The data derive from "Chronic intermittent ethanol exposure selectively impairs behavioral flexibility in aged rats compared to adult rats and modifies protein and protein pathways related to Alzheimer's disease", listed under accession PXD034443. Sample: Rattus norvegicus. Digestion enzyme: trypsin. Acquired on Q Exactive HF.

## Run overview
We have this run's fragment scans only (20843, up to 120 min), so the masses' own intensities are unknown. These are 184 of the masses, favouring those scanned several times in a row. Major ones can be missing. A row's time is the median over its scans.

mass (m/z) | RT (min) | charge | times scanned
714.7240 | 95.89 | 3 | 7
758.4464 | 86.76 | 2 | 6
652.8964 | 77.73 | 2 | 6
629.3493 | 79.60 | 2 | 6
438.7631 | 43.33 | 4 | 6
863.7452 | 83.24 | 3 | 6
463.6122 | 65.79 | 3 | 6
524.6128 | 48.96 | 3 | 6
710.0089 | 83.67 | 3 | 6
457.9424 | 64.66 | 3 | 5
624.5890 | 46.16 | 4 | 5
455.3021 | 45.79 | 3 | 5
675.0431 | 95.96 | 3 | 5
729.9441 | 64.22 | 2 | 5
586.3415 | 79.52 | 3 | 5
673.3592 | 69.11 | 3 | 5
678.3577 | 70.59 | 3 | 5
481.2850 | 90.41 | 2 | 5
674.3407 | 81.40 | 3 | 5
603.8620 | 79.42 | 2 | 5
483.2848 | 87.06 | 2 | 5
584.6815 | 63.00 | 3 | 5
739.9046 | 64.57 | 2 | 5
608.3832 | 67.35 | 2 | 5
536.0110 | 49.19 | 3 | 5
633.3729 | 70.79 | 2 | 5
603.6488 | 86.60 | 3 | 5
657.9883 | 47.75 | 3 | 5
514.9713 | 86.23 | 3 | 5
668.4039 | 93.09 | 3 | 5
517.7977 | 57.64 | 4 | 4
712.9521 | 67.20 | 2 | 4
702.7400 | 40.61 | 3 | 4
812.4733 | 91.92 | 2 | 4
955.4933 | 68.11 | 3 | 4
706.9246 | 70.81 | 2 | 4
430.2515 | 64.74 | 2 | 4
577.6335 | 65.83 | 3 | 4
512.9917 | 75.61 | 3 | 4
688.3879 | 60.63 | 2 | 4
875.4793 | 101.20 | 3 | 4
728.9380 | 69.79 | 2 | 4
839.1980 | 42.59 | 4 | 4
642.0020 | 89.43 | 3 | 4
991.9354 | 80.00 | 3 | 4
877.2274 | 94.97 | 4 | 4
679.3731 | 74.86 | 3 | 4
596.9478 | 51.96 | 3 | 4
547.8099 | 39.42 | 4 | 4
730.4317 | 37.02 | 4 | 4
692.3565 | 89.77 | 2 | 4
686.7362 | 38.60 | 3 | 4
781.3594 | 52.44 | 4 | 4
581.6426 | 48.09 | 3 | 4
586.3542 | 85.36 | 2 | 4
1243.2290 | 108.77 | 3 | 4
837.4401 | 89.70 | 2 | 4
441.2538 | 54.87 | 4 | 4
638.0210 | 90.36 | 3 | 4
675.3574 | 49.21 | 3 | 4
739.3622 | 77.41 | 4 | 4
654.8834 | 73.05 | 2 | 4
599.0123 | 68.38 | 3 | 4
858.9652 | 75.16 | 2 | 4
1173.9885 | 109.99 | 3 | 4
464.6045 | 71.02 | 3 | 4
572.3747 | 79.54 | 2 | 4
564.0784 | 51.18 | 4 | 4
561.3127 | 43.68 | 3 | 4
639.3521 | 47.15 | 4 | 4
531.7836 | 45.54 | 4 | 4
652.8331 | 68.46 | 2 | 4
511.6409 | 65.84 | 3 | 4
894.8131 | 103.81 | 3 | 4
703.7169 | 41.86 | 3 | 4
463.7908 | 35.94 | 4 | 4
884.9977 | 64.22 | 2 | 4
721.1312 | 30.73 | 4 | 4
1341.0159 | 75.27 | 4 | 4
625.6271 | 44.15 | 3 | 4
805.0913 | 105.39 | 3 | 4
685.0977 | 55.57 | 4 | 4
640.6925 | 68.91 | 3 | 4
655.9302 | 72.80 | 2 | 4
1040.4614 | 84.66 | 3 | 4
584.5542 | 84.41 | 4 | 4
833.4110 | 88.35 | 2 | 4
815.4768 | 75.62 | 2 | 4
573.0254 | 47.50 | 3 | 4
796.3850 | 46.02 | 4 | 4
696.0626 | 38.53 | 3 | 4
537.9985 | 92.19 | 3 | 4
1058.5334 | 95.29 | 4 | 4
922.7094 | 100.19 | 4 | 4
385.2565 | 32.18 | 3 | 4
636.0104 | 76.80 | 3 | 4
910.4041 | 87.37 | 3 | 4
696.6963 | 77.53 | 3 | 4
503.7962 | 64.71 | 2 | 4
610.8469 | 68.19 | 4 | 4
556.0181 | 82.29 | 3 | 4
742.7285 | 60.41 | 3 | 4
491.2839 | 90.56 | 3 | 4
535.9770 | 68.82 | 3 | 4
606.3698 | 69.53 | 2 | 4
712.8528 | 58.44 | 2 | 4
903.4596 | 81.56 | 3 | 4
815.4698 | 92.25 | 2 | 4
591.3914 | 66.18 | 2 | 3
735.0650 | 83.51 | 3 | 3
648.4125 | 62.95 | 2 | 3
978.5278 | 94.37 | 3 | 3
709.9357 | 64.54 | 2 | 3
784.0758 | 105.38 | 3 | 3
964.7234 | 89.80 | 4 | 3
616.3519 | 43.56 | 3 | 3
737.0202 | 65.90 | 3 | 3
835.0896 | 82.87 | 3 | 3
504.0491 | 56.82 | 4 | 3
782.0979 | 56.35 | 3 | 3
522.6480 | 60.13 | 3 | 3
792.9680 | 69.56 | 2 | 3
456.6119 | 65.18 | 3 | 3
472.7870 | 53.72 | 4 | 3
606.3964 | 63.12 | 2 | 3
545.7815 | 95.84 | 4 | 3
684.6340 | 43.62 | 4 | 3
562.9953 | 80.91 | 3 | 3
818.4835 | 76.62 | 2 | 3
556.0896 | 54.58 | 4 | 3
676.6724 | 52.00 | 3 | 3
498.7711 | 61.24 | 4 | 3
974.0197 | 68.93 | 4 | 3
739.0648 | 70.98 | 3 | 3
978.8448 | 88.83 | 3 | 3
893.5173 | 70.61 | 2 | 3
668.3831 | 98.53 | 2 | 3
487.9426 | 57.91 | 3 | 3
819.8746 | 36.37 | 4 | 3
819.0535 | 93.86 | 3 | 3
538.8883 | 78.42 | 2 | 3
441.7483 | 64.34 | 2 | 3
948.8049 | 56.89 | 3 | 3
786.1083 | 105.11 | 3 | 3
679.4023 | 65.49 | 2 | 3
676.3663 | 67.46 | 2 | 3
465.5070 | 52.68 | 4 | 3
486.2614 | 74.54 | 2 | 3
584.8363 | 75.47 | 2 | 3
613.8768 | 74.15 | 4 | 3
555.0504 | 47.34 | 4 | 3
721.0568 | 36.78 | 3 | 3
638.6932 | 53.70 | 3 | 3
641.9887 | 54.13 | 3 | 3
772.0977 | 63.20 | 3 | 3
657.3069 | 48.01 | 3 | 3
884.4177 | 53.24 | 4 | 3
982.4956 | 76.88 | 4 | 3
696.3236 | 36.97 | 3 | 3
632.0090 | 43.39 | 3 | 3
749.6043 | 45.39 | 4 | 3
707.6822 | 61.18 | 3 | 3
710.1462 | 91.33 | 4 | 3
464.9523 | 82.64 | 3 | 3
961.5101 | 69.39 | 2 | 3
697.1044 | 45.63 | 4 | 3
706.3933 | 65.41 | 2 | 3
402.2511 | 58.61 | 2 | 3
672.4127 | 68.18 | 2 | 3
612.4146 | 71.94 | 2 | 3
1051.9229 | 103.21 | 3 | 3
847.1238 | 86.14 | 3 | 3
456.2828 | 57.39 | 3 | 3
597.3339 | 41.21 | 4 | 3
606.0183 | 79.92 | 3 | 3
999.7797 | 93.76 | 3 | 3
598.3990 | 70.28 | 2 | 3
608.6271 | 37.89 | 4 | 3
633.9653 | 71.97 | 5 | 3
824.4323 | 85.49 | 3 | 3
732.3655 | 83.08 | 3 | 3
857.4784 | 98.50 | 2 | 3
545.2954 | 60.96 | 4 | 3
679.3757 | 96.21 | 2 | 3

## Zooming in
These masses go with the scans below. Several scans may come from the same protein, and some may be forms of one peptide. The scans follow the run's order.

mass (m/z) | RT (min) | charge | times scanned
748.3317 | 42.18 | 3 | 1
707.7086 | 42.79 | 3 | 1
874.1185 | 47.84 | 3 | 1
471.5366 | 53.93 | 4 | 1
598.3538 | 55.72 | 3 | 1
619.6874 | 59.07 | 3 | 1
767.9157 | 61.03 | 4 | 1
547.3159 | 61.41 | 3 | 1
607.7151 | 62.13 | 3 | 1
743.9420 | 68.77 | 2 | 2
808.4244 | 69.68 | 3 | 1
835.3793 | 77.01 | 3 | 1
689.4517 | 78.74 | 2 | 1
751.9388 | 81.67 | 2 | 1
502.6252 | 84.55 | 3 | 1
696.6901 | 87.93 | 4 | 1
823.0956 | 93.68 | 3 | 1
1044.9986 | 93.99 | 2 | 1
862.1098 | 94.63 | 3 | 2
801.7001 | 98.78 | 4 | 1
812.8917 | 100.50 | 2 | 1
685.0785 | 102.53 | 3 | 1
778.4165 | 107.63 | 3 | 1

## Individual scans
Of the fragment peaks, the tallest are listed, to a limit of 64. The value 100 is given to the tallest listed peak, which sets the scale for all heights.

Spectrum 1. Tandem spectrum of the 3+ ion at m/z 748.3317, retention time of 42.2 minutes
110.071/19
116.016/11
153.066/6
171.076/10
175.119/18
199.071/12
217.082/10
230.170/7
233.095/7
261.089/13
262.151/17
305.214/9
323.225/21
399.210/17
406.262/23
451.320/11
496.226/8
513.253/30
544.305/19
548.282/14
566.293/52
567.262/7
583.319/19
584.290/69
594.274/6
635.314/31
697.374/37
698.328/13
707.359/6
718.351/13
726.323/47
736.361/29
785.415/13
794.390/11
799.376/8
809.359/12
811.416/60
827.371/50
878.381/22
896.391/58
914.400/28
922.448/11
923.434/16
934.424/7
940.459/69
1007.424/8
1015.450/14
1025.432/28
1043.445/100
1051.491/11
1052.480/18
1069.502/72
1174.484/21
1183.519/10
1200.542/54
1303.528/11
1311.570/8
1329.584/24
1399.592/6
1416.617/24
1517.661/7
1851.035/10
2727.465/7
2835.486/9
Identified fragments: y(1) +R = 175.119, y(2) +S = 262.151, y(3) +H = 399.210, y(4) +N = 513.253, y(5) +A = 584.290, y(6) +L = 697.374, y(7) +N = 811.416, y(8) +E = 940.459, y(9) +E = 1069.502, y(10) +M = 1200.542, y(11) +E = 1329.584, y(12) +S = 1416.617, y(13) +T = 1517.661, b(1) +[+304.2071]-T = 406.262, b(2) +C[+57.0215] = 566.293, b(3) +C[+57.0215] = 726.323, b(4) +T = 827.371, b(5) +S = 914.400, b(6) +E = 1043.445, b(7) +M = 1174.484, b(8) +E = 1303.528, y(4)-NH3 = 496.226, y(5)-NH3 = 567.262, y(7)-NH3 = 794.390, y(8)-H2O = 922.448, y(8)-NH3 = 923.434, y(9)-H2O = 1051.491, y(9)-NH3 = 1052.480, y(10)-NH3 = 1183.519, y(11)-H2O = 1311.570, y(12)-NH3 = 1399.592, b(2)-H2O = 548.282, b(4)-H2O = 809.359, b(5)-H2O = 896.391, b(6)-H2O = 1025.432, a(3) = 698.328, a(4) = 799.376, a(6) = 1015.450, int. SE-H2O = 199.071, int. SE = 217.082, int. EM-CO = 233.095, int. EM = 261.089, H immonium = 110.071, whole tag = 305.214
Top candidate: [+304.2071]-TC[+57.0215]C[+57.0215]TSEMEENLANHSR
Assignment confidence: 0.99

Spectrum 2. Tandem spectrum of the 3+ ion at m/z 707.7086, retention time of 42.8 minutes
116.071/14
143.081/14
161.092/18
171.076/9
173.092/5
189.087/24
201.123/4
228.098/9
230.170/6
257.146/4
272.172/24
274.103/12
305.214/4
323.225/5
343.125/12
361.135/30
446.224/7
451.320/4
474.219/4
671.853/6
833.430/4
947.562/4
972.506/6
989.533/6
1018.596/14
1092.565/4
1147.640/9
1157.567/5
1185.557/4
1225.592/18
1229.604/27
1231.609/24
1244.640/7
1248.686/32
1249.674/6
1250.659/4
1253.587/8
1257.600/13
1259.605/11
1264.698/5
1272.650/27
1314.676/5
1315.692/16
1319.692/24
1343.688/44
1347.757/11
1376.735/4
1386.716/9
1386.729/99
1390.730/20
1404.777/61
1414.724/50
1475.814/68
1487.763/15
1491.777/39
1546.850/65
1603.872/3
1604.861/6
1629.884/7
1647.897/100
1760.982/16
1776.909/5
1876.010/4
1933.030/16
Identified fragments: y(2) +PR = 272.172, y(5) +NK[+304.2071]E = 947.562, y(6) +A = 1018.596, y(7) +E = 1147.640, y(8) +T = 1248.686, y(9) +V = 1347.757, y(10) +G = 1404.777, y(11) +A = 1475.814, y(12) +A = 1546.850, y(13) +T = 1647.897, y(14) +I = 1760.982, y(15) +D = 1876.010, y(16) +G = 1933.030, b(2) +ST = 189.087, b(4) +GD = 361.135, b(5) +I = 474.219, y(13)-H2O = 1629.884, b(2)-H2O = 171.076, b(3)-H2O = 228.098, b(4)-H2O = 343.125, a(2) = 161.092, a(5) = 446.224, int. AA = 143.081, int. TA = 173.092, int. VT = 201.123, int. TGD = 274.103, whole tag = 305.214
Top candidate: STGDITAAGVTEANK[+304.2071]EPR
Assignment confidence: 0.99

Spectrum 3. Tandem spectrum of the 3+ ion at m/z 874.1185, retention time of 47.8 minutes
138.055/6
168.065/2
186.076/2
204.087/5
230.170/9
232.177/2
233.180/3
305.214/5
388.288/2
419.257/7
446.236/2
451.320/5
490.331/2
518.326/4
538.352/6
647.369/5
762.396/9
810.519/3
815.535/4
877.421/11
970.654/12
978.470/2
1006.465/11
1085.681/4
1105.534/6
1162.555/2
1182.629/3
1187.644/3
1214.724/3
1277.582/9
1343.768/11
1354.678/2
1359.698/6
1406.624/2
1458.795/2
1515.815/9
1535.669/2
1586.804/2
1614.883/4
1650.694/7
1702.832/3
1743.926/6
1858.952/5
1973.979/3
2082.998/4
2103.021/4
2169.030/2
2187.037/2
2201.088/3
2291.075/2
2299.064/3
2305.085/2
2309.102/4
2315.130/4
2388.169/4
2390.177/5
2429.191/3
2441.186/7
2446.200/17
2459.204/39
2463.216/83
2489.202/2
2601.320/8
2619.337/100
Identified fragments: y(1) +K[+304.2071] = 451.320, y(2) +S = 538.352, y(3) +K[+304.2071] = 970.654, y(4) +D = 1085.681, y(5) +E = 1214.724, y(6) +E = 1343.768, y(7) +D = 1458.795, y(8) +G = 1515.815, y(9) +V = 1614.883, y(10) +E = 1743.926, y(11) +D = 1858.952, y(12) +D = 1973.979, y(13) +E = 2103.021, b(1) +[+304.2071]-N = 419.257, b(2) +V = 518.326, b(3) +E = 647.369, b(4) +D = 762.396, b(5) +D = 877.421, b(6) +E = 1006.465, b(7) +V = 1105.534, b(8) +G = 1162.555, b(9) +D = 1277.582, b(10) +E = 1406.624, b(11) +E = 1535.669, b(12) +D = 1650.694, b(13) +K[+304.2071] = 2082.998, a(2) = 490.331, a(6) = 978.470, whole tag = 305.214
Top candidate: [+304.2071]-NVEDDEVGDEEDK[+304.2071]SK[+304.2071]
Assignment confidence: 0.99

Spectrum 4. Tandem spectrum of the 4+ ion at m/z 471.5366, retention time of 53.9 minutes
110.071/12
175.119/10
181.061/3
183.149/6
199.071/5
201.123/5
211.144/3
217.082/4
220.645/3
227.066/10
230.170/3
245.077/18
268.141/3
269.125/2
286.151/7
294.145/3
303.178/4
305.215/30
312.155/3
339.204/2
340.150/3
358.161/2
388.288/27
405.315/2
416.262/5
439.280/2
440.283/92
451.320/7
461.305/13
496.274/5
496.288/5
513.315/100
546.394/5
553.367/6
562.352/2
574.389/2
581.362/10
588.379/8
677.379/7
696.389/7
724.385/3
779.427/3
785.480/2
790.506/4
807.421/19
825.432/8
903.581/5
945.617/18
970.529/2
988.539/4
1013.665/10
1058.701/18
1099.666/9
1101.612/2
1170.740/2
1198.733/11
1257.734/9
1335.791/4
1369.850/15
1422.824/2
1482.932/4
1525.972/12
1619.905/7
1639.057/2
Identified fragments: y(1) +R = 175.119, y(2) +Q = 303.178, y(3) +I = 416.262, y(4) +P = 513.315, y(5) +K[+304.2071] = 945.617, y(6) +L = 1058.701, b(4) = 825.432, y(2)-NH3 = 286.151, y(4)-NH3 = 496.288, b(4)-H2O = 807.421, int. PIQ = 339.204, whole tag = 305.215
Top candidate: [+304.2071]-EDLYLK[+304.2071]PIQR
Assignment confidence: 0.99

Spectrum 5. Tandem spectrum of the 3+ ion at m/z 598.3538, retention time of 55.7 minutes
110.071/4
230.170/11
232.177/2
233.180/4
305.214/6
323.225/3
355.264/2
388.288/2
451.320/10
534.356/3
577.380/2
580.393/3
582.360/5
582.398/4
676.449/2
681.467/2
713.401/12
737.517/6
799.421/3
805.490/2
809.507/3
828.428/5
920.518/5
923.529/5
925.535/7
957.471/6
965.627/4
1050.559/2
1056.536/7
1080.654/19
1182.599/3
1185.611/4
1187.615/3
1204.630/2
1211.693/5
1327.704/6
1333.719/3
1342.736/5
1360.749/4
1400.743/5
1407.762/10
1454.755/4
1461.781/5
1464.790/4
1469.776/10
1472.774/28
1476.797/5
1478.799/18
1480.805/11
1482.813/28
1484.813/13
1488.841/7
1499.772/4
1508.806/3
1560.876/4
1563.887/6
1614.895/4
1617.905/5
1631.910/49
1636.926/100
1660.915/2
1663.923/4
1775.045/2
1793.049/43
Identified fragments: y(1) +K[+304.2071] = 451.320, y(2) +M = 582.360, y(3) +M = 713.401, y(4) +D = 828.428, y(5) +E = 957.471, y(6) +V = 1056.536, b(1) +[+304.2071]-K[+304.2071] = 737.517, b(3) +VE = 965.627, b(4) +D = 1080.654, b(5) +M = 1211.693, b(6) +M = 1342.736, precursor = 1793.049, whole tag = 305.214
Top candidate: [+304.2071]-K[+304.2071]VEDMMK[+304.2071]
Assignment confidence: 0.98

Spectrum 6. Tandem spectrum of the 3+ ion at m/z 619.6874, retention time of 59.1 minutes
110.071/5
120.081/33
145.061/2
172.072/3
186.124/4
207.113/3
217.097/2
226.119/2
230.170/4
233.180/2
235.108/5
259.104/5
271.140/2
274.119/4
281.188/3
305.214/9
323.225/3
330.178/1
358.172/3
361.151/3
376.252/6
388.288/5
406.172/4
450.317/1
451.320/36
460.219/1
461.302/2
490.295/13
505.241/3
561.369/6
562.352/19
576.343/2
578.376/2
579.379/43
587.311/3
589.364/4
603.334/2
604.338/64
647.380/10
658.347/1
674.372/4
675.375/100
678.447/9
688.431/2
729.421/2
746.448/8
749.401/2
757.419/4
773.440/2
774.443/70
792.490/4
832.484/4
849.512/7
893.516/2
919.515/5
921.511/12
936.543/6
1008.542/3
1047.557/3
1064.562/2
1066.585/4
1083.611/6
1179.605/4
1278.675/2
Identified fragments: y(1) +K[+304.2071] = 451.320, y(2) +Q = 579.379, y(3) +V = 678.447, y(4) +N = 792.490, y(5) +G = 849.512, y(6) +S = 936.543, y(7) +F = 1083.611, b(1) +[+304.2071]-A = 376.252, b(2) +N = 490.295, b(3) +N = 604.338, b(4) +A = 675.375, b(5) +V = 774.443, b(6) +F = 921.511, b(7) +S = 1008.542, b(9) +GN = 1179.605, b(10) +V = 1278.675, y(2)-H2O = 561.369, y(2)-NH3 = 562.352, y(5)-NH3 = 832.484, y(6)-NH3 = 919.515, y(7)-NH3 = 1066.585, b(3)-NH3 = 587.311, b(4)-NH3 = 658.347, b(5)-NH3 = 757.419, b(8)-H2O = 1047.557, a(3) = 576.343, a(4) = 647.380, a(5) = 746.448, a(6) = 893.516, int. SG = 145.061, int. GN = 172.072, int. FS-CO = 207.113, int. FS-H2O = 217.097, int. FS = 235.108, int. SGN = 259.104, int. GNV = 271.140, int. SGNV = 358.172, int. FSGN = 406.172, F immonium = 120.081, whole tag = 305.214
Top candidate: [+304.2071]-ANNAVFSGNVQK[+304.2071]
Assignment confidence: 0.99

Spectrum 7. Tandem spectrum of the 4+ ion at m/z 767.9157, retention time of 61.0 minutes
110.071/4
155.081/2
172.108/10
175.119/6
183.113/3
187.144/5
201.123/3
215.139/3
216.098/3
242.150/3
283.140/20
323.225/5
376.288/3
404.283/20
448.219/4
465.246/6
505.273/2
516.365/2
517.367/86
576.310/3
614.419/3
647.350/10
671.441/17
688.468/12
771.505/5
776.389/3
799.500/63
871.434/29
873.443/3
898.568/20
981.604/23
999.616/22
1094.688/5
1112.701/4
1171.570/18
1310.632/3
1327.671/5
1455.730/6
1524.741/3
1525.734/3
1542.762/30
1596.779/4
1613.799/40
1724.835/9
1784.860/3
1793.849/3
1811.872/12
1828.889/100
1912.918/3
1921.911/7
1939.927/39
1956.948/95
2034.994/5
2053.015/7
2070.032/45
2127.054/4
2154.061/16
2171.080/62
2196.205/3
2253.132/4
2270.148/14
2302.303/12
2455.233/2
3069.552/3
Identified fragments: y(1) +R = 175.119, y(4) +TTQ = 505.273, y(5) +A = 576.310, y(6) +A = 647.350, y(7) +E = 776.389, y(8) +P = 873.443, y(11) +PSN = 1171.570, y(12) +R = 1327.671, y(13) +Q = 1455.730, y(14) +S = 1542.762, y(15) +A = 1613.799, y(16) 2+ +Q = 871.434, y(17) +S = 1828.889, y(18) +Q = 1956.948, y(19) +L = 2070.032, y(20) +T = 2171.080, y(21) +V = 2270.148, y(23) +GQ = 2455.233, b(1) +[+304.2071]-V = 404.283, b(2) +L = 517.367, b(3) +P = 614.419, b(4) +G = 671.441, b(5) +Q = 799.500, b(6) +V = 898.568, b(7) +T = 999.616, b(8) +L = 1112.701, b(18) = 2196.205, y(14)-H2O = 1524.741, y(14)-NH3 = 1525.734, y(15)-NH3 = 1596.779, y(16)-NH3 = 1724.835, y(17)-NH3 = 1811.872, y(18)-NH3 = 1939.927, y(19)-NH3 = 2053.015, y(20)-NH3 = 2154.061, y(21)-NH3 = 2253.132, b(7)-H2O = 981.604, b(8)-H2O = 1094.688, a(1) = 376.288, a(5) = 771.505, int. PG = 155.081, int. VT-H2O = 183.113, int. TL-CO = 187.144, int. VT = 201.123, int. TL = 215.139, int. QS = 216.098, int. LQ = 242.150, int. PGQ = 283.140
Top candidate: [+304.2071]-VLPGQVTLQSQASQRPSNPEAATTQR
Assignment confidence: 0.99

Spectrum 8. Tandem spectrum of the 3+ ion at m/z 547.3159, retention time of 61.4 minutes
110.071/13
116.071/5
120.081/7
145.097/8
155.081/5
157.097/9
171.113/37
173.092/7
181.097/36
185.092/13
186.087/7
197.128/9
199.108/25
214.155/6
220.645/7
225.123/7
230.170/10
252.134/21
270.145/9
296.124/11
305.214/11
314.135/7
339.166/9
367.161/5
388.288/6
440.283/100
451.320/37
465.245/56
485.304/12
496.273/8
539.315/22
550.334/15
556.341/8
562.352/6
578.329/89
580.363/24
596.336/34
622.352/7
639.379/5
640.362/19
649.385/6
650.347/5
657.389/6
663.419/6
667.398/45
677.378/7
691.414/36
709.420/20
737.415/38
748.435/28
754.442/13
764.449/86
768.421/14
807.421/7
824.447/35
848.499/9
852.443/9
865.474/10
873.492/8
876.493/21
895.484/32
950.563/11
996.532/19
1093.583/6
Identified fragments: y(1) +K[+304.2071] = 451.320, y(2) +E = 580.363, y(3) +S = 667.398, y(4) +P = 764.449, b(1) +[+304.2071]-C[+57.0215] = 465.245, b(2) +L = 578.329, b(3) +L = 691.414, b(4) +G = 748.435, b(5) +Q = 876.493, y(2)-H2O = 562.352, y(3)-H2O = 649.385, a(2) = 550.334, a(3) = 663.419, a(5) = 848.499, int. PSE-H2O = 296.124, int. PSE = 314.135, whole tag = 305.214
Top candidate: [+304.2071]-C[+57.0215]LLGQPSEK[+304.2071]
Assignment confidence: 0.99

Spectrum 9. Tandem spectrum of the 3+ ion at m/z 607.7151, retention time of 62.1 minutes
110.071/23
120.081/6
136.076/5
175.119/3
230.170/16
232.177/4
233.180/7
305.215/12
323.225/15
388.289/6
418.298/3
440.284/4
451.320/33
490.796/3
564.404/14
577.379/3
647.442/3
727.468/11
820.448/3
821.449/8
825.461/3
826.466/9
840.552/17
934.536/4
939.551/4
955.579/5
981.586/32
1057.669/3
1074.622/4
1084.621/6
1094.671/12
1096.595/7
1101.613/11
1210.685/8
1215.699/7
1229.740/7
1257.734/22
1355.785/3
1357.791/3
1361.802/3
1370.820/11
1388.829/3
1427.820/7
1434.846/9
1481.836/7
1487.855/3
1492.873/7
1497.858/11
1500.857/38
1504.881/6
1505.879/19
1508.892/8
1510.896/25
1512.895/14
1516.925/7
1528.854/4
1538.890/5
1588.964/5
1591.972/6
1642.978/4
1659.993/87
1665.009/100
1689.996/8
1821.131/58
Identified fragments: y(1) +K[+304.2071] = 451.320, y(2) +L = 564.404, y(3) +Y = 727.468, y(4) +L = 840.552, y(5) +D = 955.579, y(6) +E = 1084.621, b(3) +[+304.2071]-K[+304.2071]ED = 981.586, b(4) +L = 1094.671, b(5) +Y = 1257.734, b(6) +L = 1370.820, a(5) = 1229.740, precursor = 1821.131, Y immonium = 136.076, whole tag = 305.215
Top candidate: [+304.2071]-K[+304.2071]EDLYLK[+304.2071]
Assignment confidence: 0.99

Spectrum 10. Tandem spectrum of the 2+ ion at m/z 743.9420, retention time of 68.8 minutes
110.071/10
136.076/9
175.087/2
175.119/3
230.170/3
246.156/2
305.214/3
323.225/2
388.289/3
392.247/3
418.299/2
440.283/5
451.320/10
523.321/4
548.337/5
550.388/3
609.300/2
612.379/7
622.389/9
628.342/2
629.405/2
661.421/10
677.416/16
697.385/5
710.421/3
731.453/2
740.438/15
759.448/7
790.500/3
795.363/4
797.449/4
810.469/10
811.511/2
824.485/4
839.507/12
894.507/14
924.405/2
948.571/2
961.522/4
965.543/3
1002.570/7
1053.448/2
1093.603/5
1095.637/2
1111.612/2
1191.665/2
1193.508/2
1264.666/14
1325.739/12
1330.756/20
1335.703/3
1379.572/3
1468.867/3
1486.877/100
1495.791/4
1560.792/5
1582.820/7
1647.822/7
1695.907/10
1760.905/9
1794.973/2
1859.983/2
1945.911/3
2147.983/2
Identified fragments: y(1) +K[+304.2071] = 451.320, y(3) +PE = 677.416, y(4) +L = 790.500, y(6) +GT = 948.571, y(7) +F = 1095.637, b(1) +[+304.2071]-S = 392.247, b(4) +FGT = 697.385, b(5) +L = 810.469, precursor = 1486.877, whole tag = 305.214
Top candidate: [+304.2071]-SFGTLPEK[+304.2071]
Assignment confidence: 0.90

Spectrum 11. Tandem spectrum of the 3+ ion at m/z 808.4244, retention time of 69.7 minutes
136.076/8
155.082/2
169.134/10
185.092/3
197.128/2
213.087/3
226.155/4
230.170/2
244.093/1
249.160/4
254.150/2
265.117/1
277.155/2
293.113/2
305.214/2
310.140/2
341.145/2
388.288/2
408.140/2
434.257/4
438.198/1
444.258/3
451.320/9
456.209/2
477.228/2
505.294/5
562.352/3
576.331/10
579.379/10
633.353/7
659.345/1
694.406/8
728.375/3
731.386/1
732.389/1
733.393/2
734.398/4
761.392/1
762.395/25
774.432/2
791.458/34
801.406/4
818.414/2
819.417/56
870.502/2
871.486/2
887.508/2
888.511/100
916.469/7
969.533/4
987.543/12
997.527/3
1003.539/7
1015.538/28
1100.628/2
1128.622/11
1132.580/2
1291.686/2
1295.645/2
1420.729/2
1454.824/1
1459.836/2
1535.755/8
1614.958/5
Identified fragments: y(1) +K[+304.2071] = 451.320, y(2) +Q = 579.379, y(3) +D = 694.406, y(4) +P = 791.458, y(5) +P = 888.511, y(6) +D = 1003.539, y(7) +E = 1132.580, y(8) +Y = 1295.645, b(1) +[+304.2071]-E = 434.257, b(2) +A = 505.294, b(3) +A = 576.331, b(4) +G = 633.353, b(5) +E = 762.395, b(6) +G = 819.417, b(7) +P = 916.469, b(8) +V = 1015.538, b(9) +L = 1128.622, b(10) +Y = 1291.686, b(11) +E = 1420.729, b(12) +D = 1535.755, y(2)-NH3 = 562.352, y(4)-NH3 = 774.432, y(5)-H2O = 870.502, y(5)-NH3 = 871.486, b(6)-H2O = 801.406, b(8)-H2O = 997.527, a(5) = 734.398, a(8) = 987.543, a(9) = 1100.628, int. GP = 155.082, int. PV-CO = 169.134, int. DP-CO = 185.092, int. PV = 197.128, int. DP = 213.087, int. DQ = 244.093, int. LY-CO = 249.160, int. GPV = 254.150, int. YE-CO = 265.117, int. LY = 277.155, int. YE = 293.113, int. DPP = 310.140, int. PDQ = 341.145, int. YED = 408.140, int. PPDQ = 438.198, Y immonium = 136.076, whole tag = 305.214
Top candidate: [+304.2071]-EAAGEGPVLYEDPPDQK[+304.2071]
Assignment confidence: 0.99

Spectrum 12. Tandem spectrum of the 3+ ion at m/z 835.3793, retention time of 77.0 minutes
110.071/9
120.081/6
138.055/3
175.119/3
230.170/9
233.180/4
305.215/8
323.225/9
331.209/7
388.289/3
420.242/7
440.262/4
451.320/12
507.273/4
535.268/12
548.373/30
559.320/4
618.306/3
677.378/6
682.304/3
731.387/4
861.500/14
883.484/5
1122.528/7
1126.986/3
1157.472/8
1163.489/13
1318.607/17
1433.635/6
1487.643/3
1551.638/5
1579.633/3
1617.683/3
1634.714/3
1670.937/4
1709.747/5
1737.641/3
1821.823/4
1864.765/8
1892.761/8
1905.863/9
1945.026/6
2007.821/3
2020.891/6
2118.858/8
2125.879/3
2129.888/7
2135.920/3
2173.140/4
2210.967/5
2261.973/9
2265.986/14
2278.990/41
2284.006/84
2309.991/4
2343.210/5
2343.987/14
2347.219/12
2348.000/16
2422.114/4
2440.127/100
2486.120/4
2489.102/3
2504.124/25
Identified fragments: none
Top candidate: no confident match

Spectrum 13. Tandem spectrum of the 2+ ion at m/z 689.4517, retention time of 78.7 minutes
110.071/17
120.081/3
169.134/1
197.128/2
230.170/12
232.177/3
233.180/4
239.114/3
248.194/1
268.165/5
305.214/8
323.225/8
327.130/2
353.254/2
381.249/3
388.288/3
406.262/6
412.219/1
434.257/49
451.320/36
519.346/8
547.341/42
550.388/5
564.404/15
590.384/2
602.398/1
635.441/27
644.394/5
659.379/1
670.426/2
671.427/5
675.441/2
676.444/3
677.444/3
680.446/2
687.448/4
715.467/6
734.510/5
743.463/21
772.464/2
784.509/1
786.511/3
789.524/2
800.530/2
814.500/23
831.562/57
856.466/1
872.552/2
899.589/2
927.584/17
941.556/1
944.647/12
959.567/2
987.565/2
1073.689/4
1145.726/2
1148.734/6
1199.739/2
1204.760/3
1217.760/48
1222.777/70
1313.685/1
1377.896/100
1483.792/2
Identified fragments: y(1) +K[+304.2071] = 451.320, y(2) +I = 564.404, y(3) +A = 635.441, y(4) +V = 734.510, y(5) +P = 831.562, y(6) +L = 944.647, b(1) +[+304.2071]-E = 434.257, b(2) +L = 547.341, b(3) +P = 644.394, b(4) +V = 743.463, b(5) +A = 814.500, b(6) +I = 927.584, a(1) = 406.262, a(2) = 519.346, a(4) = 715.467, a(6) = 899.589, precursor-H2O 2+ = 680.446, precursor = 1377.896, int. PV-CO = 169.134, int. PV = 197.128, int. PVA = 268.165, int. LPVA = 381.249, whole tag = 305.214
Top candidate: [+304.2071]-ELPVAIK[+304.2071]
Assignment confidence: 0.70
Next best: [+304.2071]-EIPVAIK[+304.2071], 0.25
I/L variants: identical fragment masses.
Another precursor seems to contribute: [+304.2071]-HTVTMIPGDGIGPELMLHVK[+304.2071] [z=4] - y(2) = 550.388, y(3) = 687.448, y(4) = 800.530, b(6) = 987.565, b(10) = 1313.685, b(12) = 1483.792

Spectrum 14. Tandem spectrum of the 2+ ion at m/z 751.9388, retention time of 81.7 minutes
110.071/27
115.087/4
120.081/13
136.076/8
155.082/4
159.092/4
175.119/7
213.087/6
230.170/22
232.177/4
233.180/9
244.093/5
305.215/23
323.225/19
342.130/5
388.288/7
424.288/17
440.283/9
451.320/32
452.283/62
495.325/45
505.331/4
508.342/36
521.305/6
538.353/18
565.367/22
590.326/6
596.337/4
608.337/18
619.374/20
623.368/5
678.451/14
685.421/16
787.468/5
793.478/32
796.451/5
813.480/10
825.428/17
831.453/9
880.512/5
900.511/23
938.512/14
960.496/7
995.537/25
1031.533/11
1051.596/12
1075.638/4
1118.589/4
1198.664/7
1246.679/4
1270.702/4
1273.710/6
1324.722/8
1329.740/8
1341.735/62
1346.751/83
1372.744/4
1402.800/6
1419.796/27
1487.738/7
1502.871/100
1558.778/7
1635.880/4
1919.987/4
Identified fragments: y(1) +K[+304.2071] = 451.320, y(2) +G = 508.342, y(3) +D = 623.368, y(5) +DS = 825.428, y(6) +L = 938.512, y(7) +L = 1051.596, b(1) +[+304.2071]-F = 452.283, b(2) +L = 565.367, b(3) +L = 678.451, b(4) +D = 793.478, b(5) +S = 880.512, b(6) +D = 995.537, a(1) = 424.288, precursor = 1502.871, F immonium = 120.081, whole tag = 305.215
Top candidate: [+304.2071]-FLLDSDGK[+304.2071]
Assignment confidence: 0.99

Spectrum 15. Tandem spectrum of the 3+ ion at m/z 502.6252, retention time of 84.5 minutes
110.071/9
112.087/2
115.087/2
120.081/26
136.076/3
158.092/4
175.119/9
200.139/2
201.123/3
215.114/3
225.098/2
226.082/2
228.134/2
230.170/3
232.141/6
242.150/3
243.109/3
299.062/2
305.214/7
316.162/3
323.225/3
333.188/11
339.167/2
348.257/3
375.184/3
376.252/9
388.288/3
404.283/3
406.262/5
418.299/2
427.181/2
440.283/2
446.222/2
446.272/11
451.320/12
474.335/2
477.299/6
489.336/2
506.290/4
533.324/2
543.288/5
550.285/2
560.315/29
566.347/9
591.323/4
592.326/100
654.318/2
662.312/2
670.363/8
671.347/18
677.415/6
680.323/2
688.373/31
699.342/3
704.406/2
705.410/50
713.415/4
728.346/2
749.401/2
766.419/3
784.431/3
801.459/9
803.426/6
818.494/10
Identified fragments: y(1) +R = 175.119, y(2) +G = 232.141, y(3) +T = 333.188, y(4) +L = 446.272, y(5) +N = 560.315, y(6) +Q = 688.373, y(7) +L = 801.459, b(1) +[+304.2071]-T = 406.262, b(2) +A = 477.299, b(3) +D = 592.326, b(4) +I = 705.410, b(5) +L = 818.494, y(1)-NH3 = 158.092, y(2)-NH3 = 215.114, y(3)-NH3 = 316.162, y(5)-NH3 = 543.288, y(6)-H2O = 670.363, y(6)-NH3 = 671.347, y(7)-NH3 = 784.431, a(4) = 677.415, int. NL-CO = 200.139, int. NL = 228.134, int. LQ = 242.150, int. QN = 243.109, R-NH3 immonium = 112.087, whole tag = 305.214
Top candidate: [+304.2071]-TADILQNLTGR
Assignment confidence: 0.99

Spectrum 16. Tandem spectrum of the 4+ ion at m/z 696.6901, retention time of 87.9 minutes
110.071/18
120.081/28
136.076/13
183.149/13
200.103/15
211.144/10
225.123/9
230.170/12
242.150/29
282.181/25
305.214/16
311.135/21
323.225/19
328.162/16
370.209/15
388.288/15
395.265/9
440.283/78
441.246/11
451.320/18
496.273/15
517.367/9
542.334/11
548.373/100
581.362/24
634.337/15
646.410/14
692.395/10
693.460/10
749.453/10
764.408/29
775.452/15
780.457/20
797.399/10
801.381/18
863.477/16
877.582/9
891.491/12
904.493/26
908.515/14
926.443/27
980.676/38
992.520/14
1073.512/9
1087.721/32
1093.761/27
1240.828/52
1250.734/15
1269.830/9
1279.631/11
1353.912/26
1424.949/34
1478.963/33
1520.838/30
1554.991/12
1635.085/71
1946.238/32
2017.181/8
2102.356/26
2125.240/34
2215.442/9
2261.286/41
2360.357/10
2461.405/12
Identified fragments: y(1) +K[+304.2071] = 451.320, y(2) +P = 548.373, y(3) +K[+304.2071] = 980.676, y(4) +I = 1093.761, y(5) +F = 1240.828, y(6) +I = 1353.912, y(7) +A = 1424.949, y(9) +PI = 1635.085, int. PIA = 282.181, int. QQA = 328.162, int. PIAI = 395.265, int. QAQL = 441.246, int. PIAIF = 542.334, int. FIK[+304.2071] = 693.460, F immonium = 120.081, Y immonium = 136.076, whole tag = 305.214
Top candidate: [+304.2071]-LQQAQLYPIAIFIK[+304.2071]PK[+304.2071]
Assignment confidence: 0.99

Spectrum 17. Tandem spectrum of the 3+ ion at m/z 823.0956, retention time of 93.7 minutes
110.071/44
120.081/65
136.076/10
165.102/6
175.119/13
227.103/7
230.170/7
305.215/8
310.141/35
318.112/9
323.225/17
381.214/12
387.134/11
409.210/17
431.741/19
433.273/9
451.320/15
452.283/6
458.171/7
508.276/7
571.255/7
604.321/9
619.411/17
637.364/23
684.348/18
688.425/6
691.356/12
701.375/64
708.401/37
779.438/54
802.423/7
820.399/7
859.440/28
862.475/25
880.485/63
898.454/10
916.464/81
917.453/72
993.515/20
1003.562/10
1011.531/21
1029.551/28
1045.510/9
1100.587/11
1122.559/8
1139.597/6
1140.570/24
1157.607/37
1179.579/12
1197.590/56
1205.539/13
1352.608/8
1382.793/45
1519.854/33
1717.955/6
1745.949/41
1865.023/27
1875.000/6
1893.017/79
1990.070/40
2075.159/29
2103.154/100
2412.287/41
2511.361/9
Identified fragments: y(1) +R = 175.119, y(5) = 604.321, y(6) +P = 701.375, y(7) +T = 802.423, y(8) +G = 859.440, y(9) +G = 916.464, y(10) +I = 1029.551, y(11) +A = 1100.587, y(12) +G = 1157.607, b(1) +[+304.2071]-F = 452.283, b(3) +GQ = 637.364, b(4) +A = 708.401, b(5) +A = 779.438, b(6) +T = 880.485, b(7) +M = 1011.531, b(8) +E = 1140.570, b(9) +G = 1197.590, y(6)-NH3 = 684.348, y(9)-H2O = 898.454, y(12)-H2O = 1139.597, b(6)-H2O = 862.475, b(7)-H2O = 993.515, b(8)-H2O = 1122.559, b(9)-H2O = 1179.579, int. MEG = 318.112, F immonium = 120.081, whole tag = 305.215
Top candidate: [+304.2071]-FGQAATMEGIGAIGGTPPAFNR
Assignment confidence: 0.99

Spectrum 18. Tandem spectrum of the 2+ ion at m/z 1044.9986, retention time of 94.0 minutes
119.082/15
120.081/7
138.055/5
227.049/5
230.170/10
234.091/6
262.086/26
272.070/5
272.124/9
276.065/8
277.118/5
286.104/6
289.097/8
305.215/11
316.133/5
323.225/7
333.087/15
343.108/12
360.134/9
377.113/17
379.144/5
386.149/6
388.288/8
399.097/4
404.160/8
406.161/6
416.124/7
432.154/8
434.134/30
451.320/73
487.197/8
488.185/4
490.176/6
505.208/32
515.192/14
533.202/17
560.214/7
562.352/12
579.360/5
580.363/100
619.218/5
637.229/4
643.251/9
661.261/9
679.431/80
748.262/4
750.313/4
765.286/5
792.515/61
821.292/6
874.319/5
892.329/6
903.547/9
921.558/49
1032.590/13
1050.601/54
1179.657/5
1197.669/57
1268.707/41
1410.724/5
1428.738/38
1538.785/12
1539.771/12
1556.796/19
Identified fragments: y(1) +K[+304.2071] = 451.320, y(2) +E = 580.363, y(3) +V = 679.431, y(4) +L = 792.515, y(5) +E = 921.558, y(6) +E = 1050.601, y(7) +F = 1197.669, y(8) +A = 1268.707, y(9) +C[+57.0215] = 1428.738, y(10) +Q = 1556.796, b(2) +TC[+57.0215] = 262.086, b(3) +D = 377.113, b(4) +G = 434.134, b(5) +V = 533.202, b(6) +Q = 661.261, b(7) +C[+57.0215] = 821.292, b(8) +A = 892.329, y(2)-H2O = 562.352, y(5)-H2O = 903.547, y(6)-H2O = 1032.590, y(7)-H2O = 1179.657, y(9)-H2O = 1410.724, y(10)-H2O = 1538.785, y(10)-NH3 = 1539.771, b(4)-H2O = 416.124, b(5)-H2O = 515.192, b(6)-H2O = 643.251, b(8)-H2O = 874.319, a(2) = 234.091, a(5) = 505.208, int. DGV = 272.124, int. C[+57.0215]D = 276.065, int. FE = 277.118, int. QC[+57.0215] = 289.097, int. C[+57.0215]DG = 333.087, int. QC[+57.0215]A = 360.134, int. C[+57.0215]AF = 379.144, int. FEE = 406.161, int. C[+57.0215]DGV = 432.154, F immonium = 120.081, whole tag = 305.215
Top candidate: TC[+57.0215]DGVQC[+57.0215]AFEELVEK[+304.2071]
Assignment confidence: 0.99

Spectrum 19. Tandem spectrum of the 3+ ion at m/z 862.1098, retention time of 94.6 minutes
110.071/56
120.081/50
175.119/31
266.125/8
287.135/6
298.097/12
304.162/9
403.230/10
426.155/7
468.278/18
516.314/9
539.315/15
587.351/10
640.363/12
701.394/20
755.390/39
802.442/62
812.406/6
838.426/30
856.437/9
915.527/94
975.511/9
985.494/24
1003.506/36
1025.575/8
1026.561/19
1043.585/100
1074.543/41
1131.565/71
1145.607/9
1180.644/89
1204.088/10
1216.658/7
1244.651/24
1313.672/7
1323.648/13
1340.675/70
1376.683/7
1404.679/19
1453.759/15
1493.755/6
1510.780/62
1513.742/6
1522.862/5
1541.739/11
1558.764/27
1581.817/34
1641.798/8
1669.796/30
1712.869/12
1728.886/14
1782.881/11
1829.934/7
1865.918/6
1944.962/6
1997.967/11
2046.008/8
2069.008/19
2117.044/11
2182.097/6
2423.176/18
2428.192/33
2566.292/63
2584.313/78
Identified fragments: y(1) +R = 175.119, y(2) +E = 304.162, y(3) +V = 403.230, y(4) +L = 516.314, y(5) +A = 587.351, y(6) +N = 701.394, y(7) +T = 802.442, y(8) +L = 915.527, y(9) +Q = 1043.585, y(10) +H = 1180.644, y(11) +C[+57.0215] = 1340.675, y(12) +L = 1453.759, y(13) +G = 1510.780, y(14) +A = 1581.817, y(15) +F = 1728.886, y(16) +T = 1829.934, y(17) +D = 1944.962, y(18) +T = 2046.008, y(19) +A = 2117.044, b(1) +[+304.2071]-Y = 468.278, b(2) +A = 539.315, b(3) +T = 640.363, b(4) +D = 755.390, b(5) +T = 856.437, b(6) +F = 1003.506, b(7) +A = 1074.543, b(8) +G = 1131.565, b(9) +L = 1244.651, b(10) +C[+57.0215] = 1404.679, b(11) +H = 1541.739, b(12) +Q = 1669.796, b(13) +L = 1782.881, b(15) +TN = 1997.967, b(16) +A = 2069.008, b(17) +L = 2182.097, y(2)-NH3 = 287.135, y(9)-H2O = 1025.575, y(9)-NH3 = 1026.561, y(11)-NH3 = 1323.648, y(13)-NH3 = 1493.755, b(5)-H2O = 838.426, b(6)-H2O = 985.494, b(14)-H2O = 1865.918, a(6) = 975.511, a(9) = 1216.658, a(10) = 1376.683, a(11) = 1513.742, a(12) = 1641.798, precursor = 2584.313, int. HQ = 266.125, int. C[+57.0215]H = 298.097, int. C[+57.0215]HQ = 426.155, H immonium = 110.071, F immonium = 120.081
Top candidate: [+304.2071]-YATDTFAGLC[+57.0215]HQLTNALVER
Assignment confidence: 0.99

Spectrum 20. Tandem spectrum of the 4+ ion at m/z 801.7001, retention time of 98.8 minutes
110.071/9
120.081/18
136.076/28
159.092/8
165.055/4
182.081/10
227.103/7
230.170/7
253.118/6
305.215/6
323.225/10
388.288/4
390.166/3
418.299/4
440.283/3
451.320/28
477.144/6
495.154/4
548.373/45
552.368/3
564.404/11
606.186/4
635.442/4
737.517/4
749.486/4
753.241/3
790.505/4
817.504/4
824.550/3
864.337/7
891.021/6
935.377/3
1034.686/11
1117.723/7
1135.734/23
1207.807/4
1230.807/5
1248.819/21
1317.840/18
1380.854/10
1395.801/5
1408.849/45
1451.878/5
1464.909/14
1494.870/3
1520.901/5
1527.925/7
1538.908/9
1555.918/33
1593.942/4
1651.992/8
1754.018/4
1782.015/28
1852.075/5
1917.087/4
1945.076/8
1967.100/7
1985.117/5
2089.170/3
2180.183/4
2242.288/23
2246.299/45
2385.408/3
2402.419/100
Identified fragments: y(1) +K[+304.2071] = 451.320, y(2) +I = 564.404, y(3) +A = 635.442, y(4) +N = 749.486, b(1) +[+304.2071]-K[+304.2071] = 737.517, b(5) = 1207.807, b(7) +ED = 1451.878, b(8) +S = 1538.908, b(9) +L = 1651.992, b(10) 2+ +E = 891.021, b(11) +A = 1852.075, b(12) +D = 1967.100, b(8)-H2O = 1520.901, b(15)-H2O = 2180.183, F immonium = 120.081, W immonium = 159.092, whole tag = 305.215
Top candidate: [+304.2071]-K[+304.2071]FPLLEDSLEADSGSAWNAIK[+304.2071]
Assignment confidence: 0.99

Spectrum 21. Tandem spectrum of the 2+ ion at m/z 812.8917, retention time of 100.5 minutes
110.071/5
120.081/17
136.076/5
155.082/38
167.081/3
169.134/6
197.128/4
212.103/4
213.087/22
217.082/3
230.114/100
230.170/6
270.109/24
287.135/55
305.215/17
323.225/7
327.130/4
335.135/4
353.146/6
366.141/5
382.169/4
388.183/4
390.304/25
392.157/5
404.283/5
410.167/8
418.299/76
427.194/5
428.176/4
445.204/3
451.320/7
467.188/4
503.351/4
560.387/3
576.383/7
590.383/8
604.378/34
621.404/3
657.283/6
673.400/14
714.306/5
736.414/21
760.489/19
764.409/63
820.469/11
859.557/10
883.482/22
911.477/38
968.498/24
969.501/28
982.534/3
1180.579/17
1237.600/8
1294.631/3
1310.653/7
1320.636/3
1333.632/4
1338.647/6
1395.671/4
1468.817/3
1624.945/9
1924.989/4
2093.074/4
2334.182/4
Identified fragments: y(2) +PN = 230.114, y(3) +G = 287.135, y(4) +T = 388.183, y(5) +G = 445.204, y(7) +PD = 657.283, y(8) +G = 714.306, b(1) +[+304.2071]-I = 418.299, b(2) +W = 604.378, b(3) +C[+57.0215] = 764.409, b(4) +F = 911.477, b(5) +G = 968.498, b(7) +PD = 1180.579, b(8) +G = 1237.600, b(9) +T = 1338.647, b(10) +G = 1395.671, y(2)-H2O = 212.103, y(2)-NH3 = 213.087, y(3)-NH3 = 270.109, y(5)-H2O = 427.194, y(5)-NH3 = 428.176, b(9)-H2O = 1320.636, a(1) = 390.304, a(2) = 576.383, a(3) = 736.414, a(4) = 883.482, a(9) = 1310.653, int. GP = 155.082, int. GPDG = 327.130, F immonium = 120.081, whole tag = 305.215, b(5) iso1 = 969.501
Top candidate: [+304.2071]-IWC[+57.0215]FGPDGTGPN
Assignment confidence: 0.99

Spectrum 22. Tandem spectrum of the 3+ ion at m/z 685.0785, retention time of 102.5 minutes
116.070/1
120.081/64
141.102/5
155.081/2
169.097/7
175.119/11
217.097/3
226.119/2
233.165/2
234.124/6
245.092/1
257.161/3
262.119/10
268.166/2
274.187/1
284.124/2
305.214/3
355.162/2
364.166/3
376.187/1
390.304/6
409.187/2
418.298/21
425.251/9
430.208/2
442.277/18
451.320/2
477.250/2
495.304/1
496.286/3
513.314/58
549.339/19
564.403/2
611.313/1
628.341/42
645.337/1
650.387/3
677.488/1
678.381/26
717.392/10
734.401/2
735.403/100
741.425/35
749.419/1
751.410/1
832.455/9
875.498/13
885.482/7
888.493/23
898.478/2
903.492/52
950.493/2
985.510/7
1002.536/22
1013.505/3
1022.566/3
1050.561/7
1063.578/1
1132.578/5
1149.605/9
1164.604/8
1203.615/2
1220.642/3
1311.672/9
Identified fragments: y(1) +K[+304.2071] = 451.320, y(2) +I = 564.403, y(3) +I = 677.488, b(3) +[+304.2071]-EMI = 678.381, b(4) +A = 749.419, b(6) +SN = 950.493, b(7) +I = 1063.578, a(3) = 650.387, whole tag = 305.214
Top candidate: [+304.2071]-EMIASNIEAIIIK[+304.2071]
Assignment confidence: 0.90

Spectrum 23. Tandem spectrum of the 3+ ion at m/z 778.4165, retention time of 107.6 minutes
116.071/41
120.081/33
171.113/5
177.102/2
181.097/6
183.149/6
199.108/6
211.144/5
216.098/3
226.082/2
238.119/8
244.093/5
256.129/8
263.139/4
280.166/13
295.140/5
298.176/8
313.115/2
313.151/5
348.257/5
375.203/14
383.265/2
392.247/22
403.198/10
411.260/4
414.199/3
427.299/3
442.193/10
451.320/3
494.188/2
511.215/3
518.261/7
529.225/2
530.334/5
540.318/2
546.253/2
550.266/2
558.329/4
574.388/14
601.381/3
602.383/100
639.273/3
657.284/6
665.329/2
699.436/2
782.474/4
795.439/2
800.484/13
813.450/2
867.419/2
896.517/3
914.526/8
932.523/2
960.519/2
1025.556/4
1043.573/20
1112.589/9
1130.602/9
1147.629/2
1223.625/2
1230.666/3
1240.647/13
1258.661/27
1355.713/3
Identified fragments: y(1) +P = 116.071, y(2) +F = 263.139, y(5) +PTG = 518.261, y(6) +F = 665.329, b(1) +[+304.2071]-S = 392.247, b(3) +PL = 602.383, b(4) +P = 699.436, b(5) +T = 800.484, b(6) +N = 914.526, b(7) +E = 1043.573, b(8) +S = 1130.602, b(9) +Q = 1258.661, b(10) +P = 1355.713, y(4)-H2O = 403.198, y(9)-H2O = 960.519, b(5)-H2O = 782.474, b(6)-H2O = 896.517, b(7)-H2O = 1025.556, b(8)-H2O = 1112.589, b(9)-H2O = 1240.647, a(3) = 574.388, a(9) = 1230.666, int. PT-CO = 171.113, int. PT-H2O = 181.097, int. PL-CO = 183.149, int. PT = 199.108, int. PL = 211.144, int. TN = 216.098, int. NE-H2O = 226.082, int. PTG-H2O = 238.119, int. NE = 244.093, int. PTG = 256.129, int. PLS-H2O = 280.166, int. PTN-H2O = 295.140, int. PLS = 298.176, int. PTN = 313.151, int. PLSL = 411.260, int. PTNE = 442.193, int. PTNES = 529.225, int. PLSLF = 558.329, int. PTNESQ = 657.284, F immonium = 120.081
Top candidate: [+304.2071]-SPLPTNESQPLSLFPTGFP
Assignment confidence: 0.99

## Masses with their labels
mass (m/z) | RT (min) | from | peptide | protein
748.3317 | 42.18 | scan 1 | [+304.2071]-TC[+57.0215]C[+57.0215]TSEMEENLANHSR | Gpc1
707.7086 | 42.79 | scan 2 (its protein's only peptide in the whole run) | STGDITAAGVTEANK[+304.2071]EPR | Tjp2 (rests on one peptide)
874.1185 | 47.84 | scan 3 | [+304.2071]-NVEDDEVGDEEDK[+304.2071]SK[+304.2071] | Bltp2
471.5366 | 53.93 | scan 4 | [+304.2071]-EDLYLK[+304.2071]PIQR | Eef2
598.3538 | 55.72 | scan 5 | [+304.2071]-K[+304.2071]VEDMMK[+304.2071] | Eef2
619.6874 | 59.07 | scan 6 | [+304.2071]-ANNAVFSGNVQK[+304.2071] | a variant or close relative of Btbd8
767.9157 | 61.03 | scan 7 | [+304.2071]-VLPGQVTLQSQASQRPSNPEAATTQR | Btbd8
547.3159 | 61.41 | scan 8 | [+304.2071]-C[+57.0215]LLGQPSEK[+304.2071] | Btbd8
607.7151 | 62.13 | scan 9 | [+304.2071]-K[+304.2071]EDLYLK[+304.2071] | Eef2
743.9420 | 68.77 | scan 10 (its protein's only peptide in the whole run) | [+304.2071]-SFGTLPEK[+304.2071] | Mdga2 (rests on one peptide)
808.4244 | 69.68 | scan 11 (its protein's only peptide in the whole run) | [+304.2071]-EAAGEGPVLYEDPPDQK[+304.2071] | Apex1 (rests on one peptide)
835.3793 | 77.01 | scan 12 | unlabelled | -
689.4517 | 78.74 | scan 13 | [+304.2071]-ELPVAIK[+304.2071] (I or L uncertain) | Epha5
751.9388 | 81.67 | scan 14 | [+304.2071]-FLLDSDGK[+304.2071] | Bltp2
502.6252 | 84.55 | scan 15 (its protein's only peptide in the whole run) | [+304.2071]-TADILQNLTGR | Abca1 (rests on one peptide)
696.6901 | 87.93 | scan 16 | [+304.2071]-LQQAQLYPIAIFIK[+304.2071]PK[+304.2071] | Dlg3
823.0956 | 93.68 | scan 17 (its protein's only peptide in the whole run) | [+304.2071]-FGQAATMEGIGAIGGTPPAFNR | Nono (rests on one peptide)
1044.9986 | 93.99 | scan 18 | TC[+57.0215]DGVQC[+57.0215]AFEELVEK[+304.2071] | Rab18
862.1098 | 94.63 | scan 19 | [+304.2071]-YATDTFAGLC[+57.0215]HQLTNALVER | Cops3
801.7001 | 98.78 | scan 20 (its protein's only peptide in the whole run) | [+304.2071]-K[+304.2071]FPLLEDSLEADSGSAWNAIK[+304.2071] | Ube3d (rests on one peptide)
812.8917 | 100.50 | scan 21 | [+304.2071]-IWC[+57.0215]FGPDGTGPN | Eef2
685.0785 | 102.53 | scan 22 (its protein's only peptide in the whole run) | [+304.2071]-EMIASNIEAIIIK[+304.2071] | Dph6 (rests on one peptide)
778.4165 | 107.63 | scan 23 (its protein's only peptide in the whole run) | [+304.2071]-SPLPTNESQPLSLFPTGFP | Bcas3 (rests on one peptide)

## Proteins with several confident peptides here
- Scans 3 and 14: 2 peptides of Ribosomal protein S6 kinase related (Bltp2, F1LSX1). These scans cover residues 164-171 and 2034-2048 of its 2234 residues.
- Scans 4, 5, 9 and 21: 4 peptides of Elongation factor 2 (Eef2, P05197). These scans cover residues 252-258, 439-449 and 649-660 of its 858 residues.
- Scans 6, 7 and 8: 3 peptides of BTB/POZ domain-containing protein 8 (Btbd8, D4A0X3) or of its close relatives.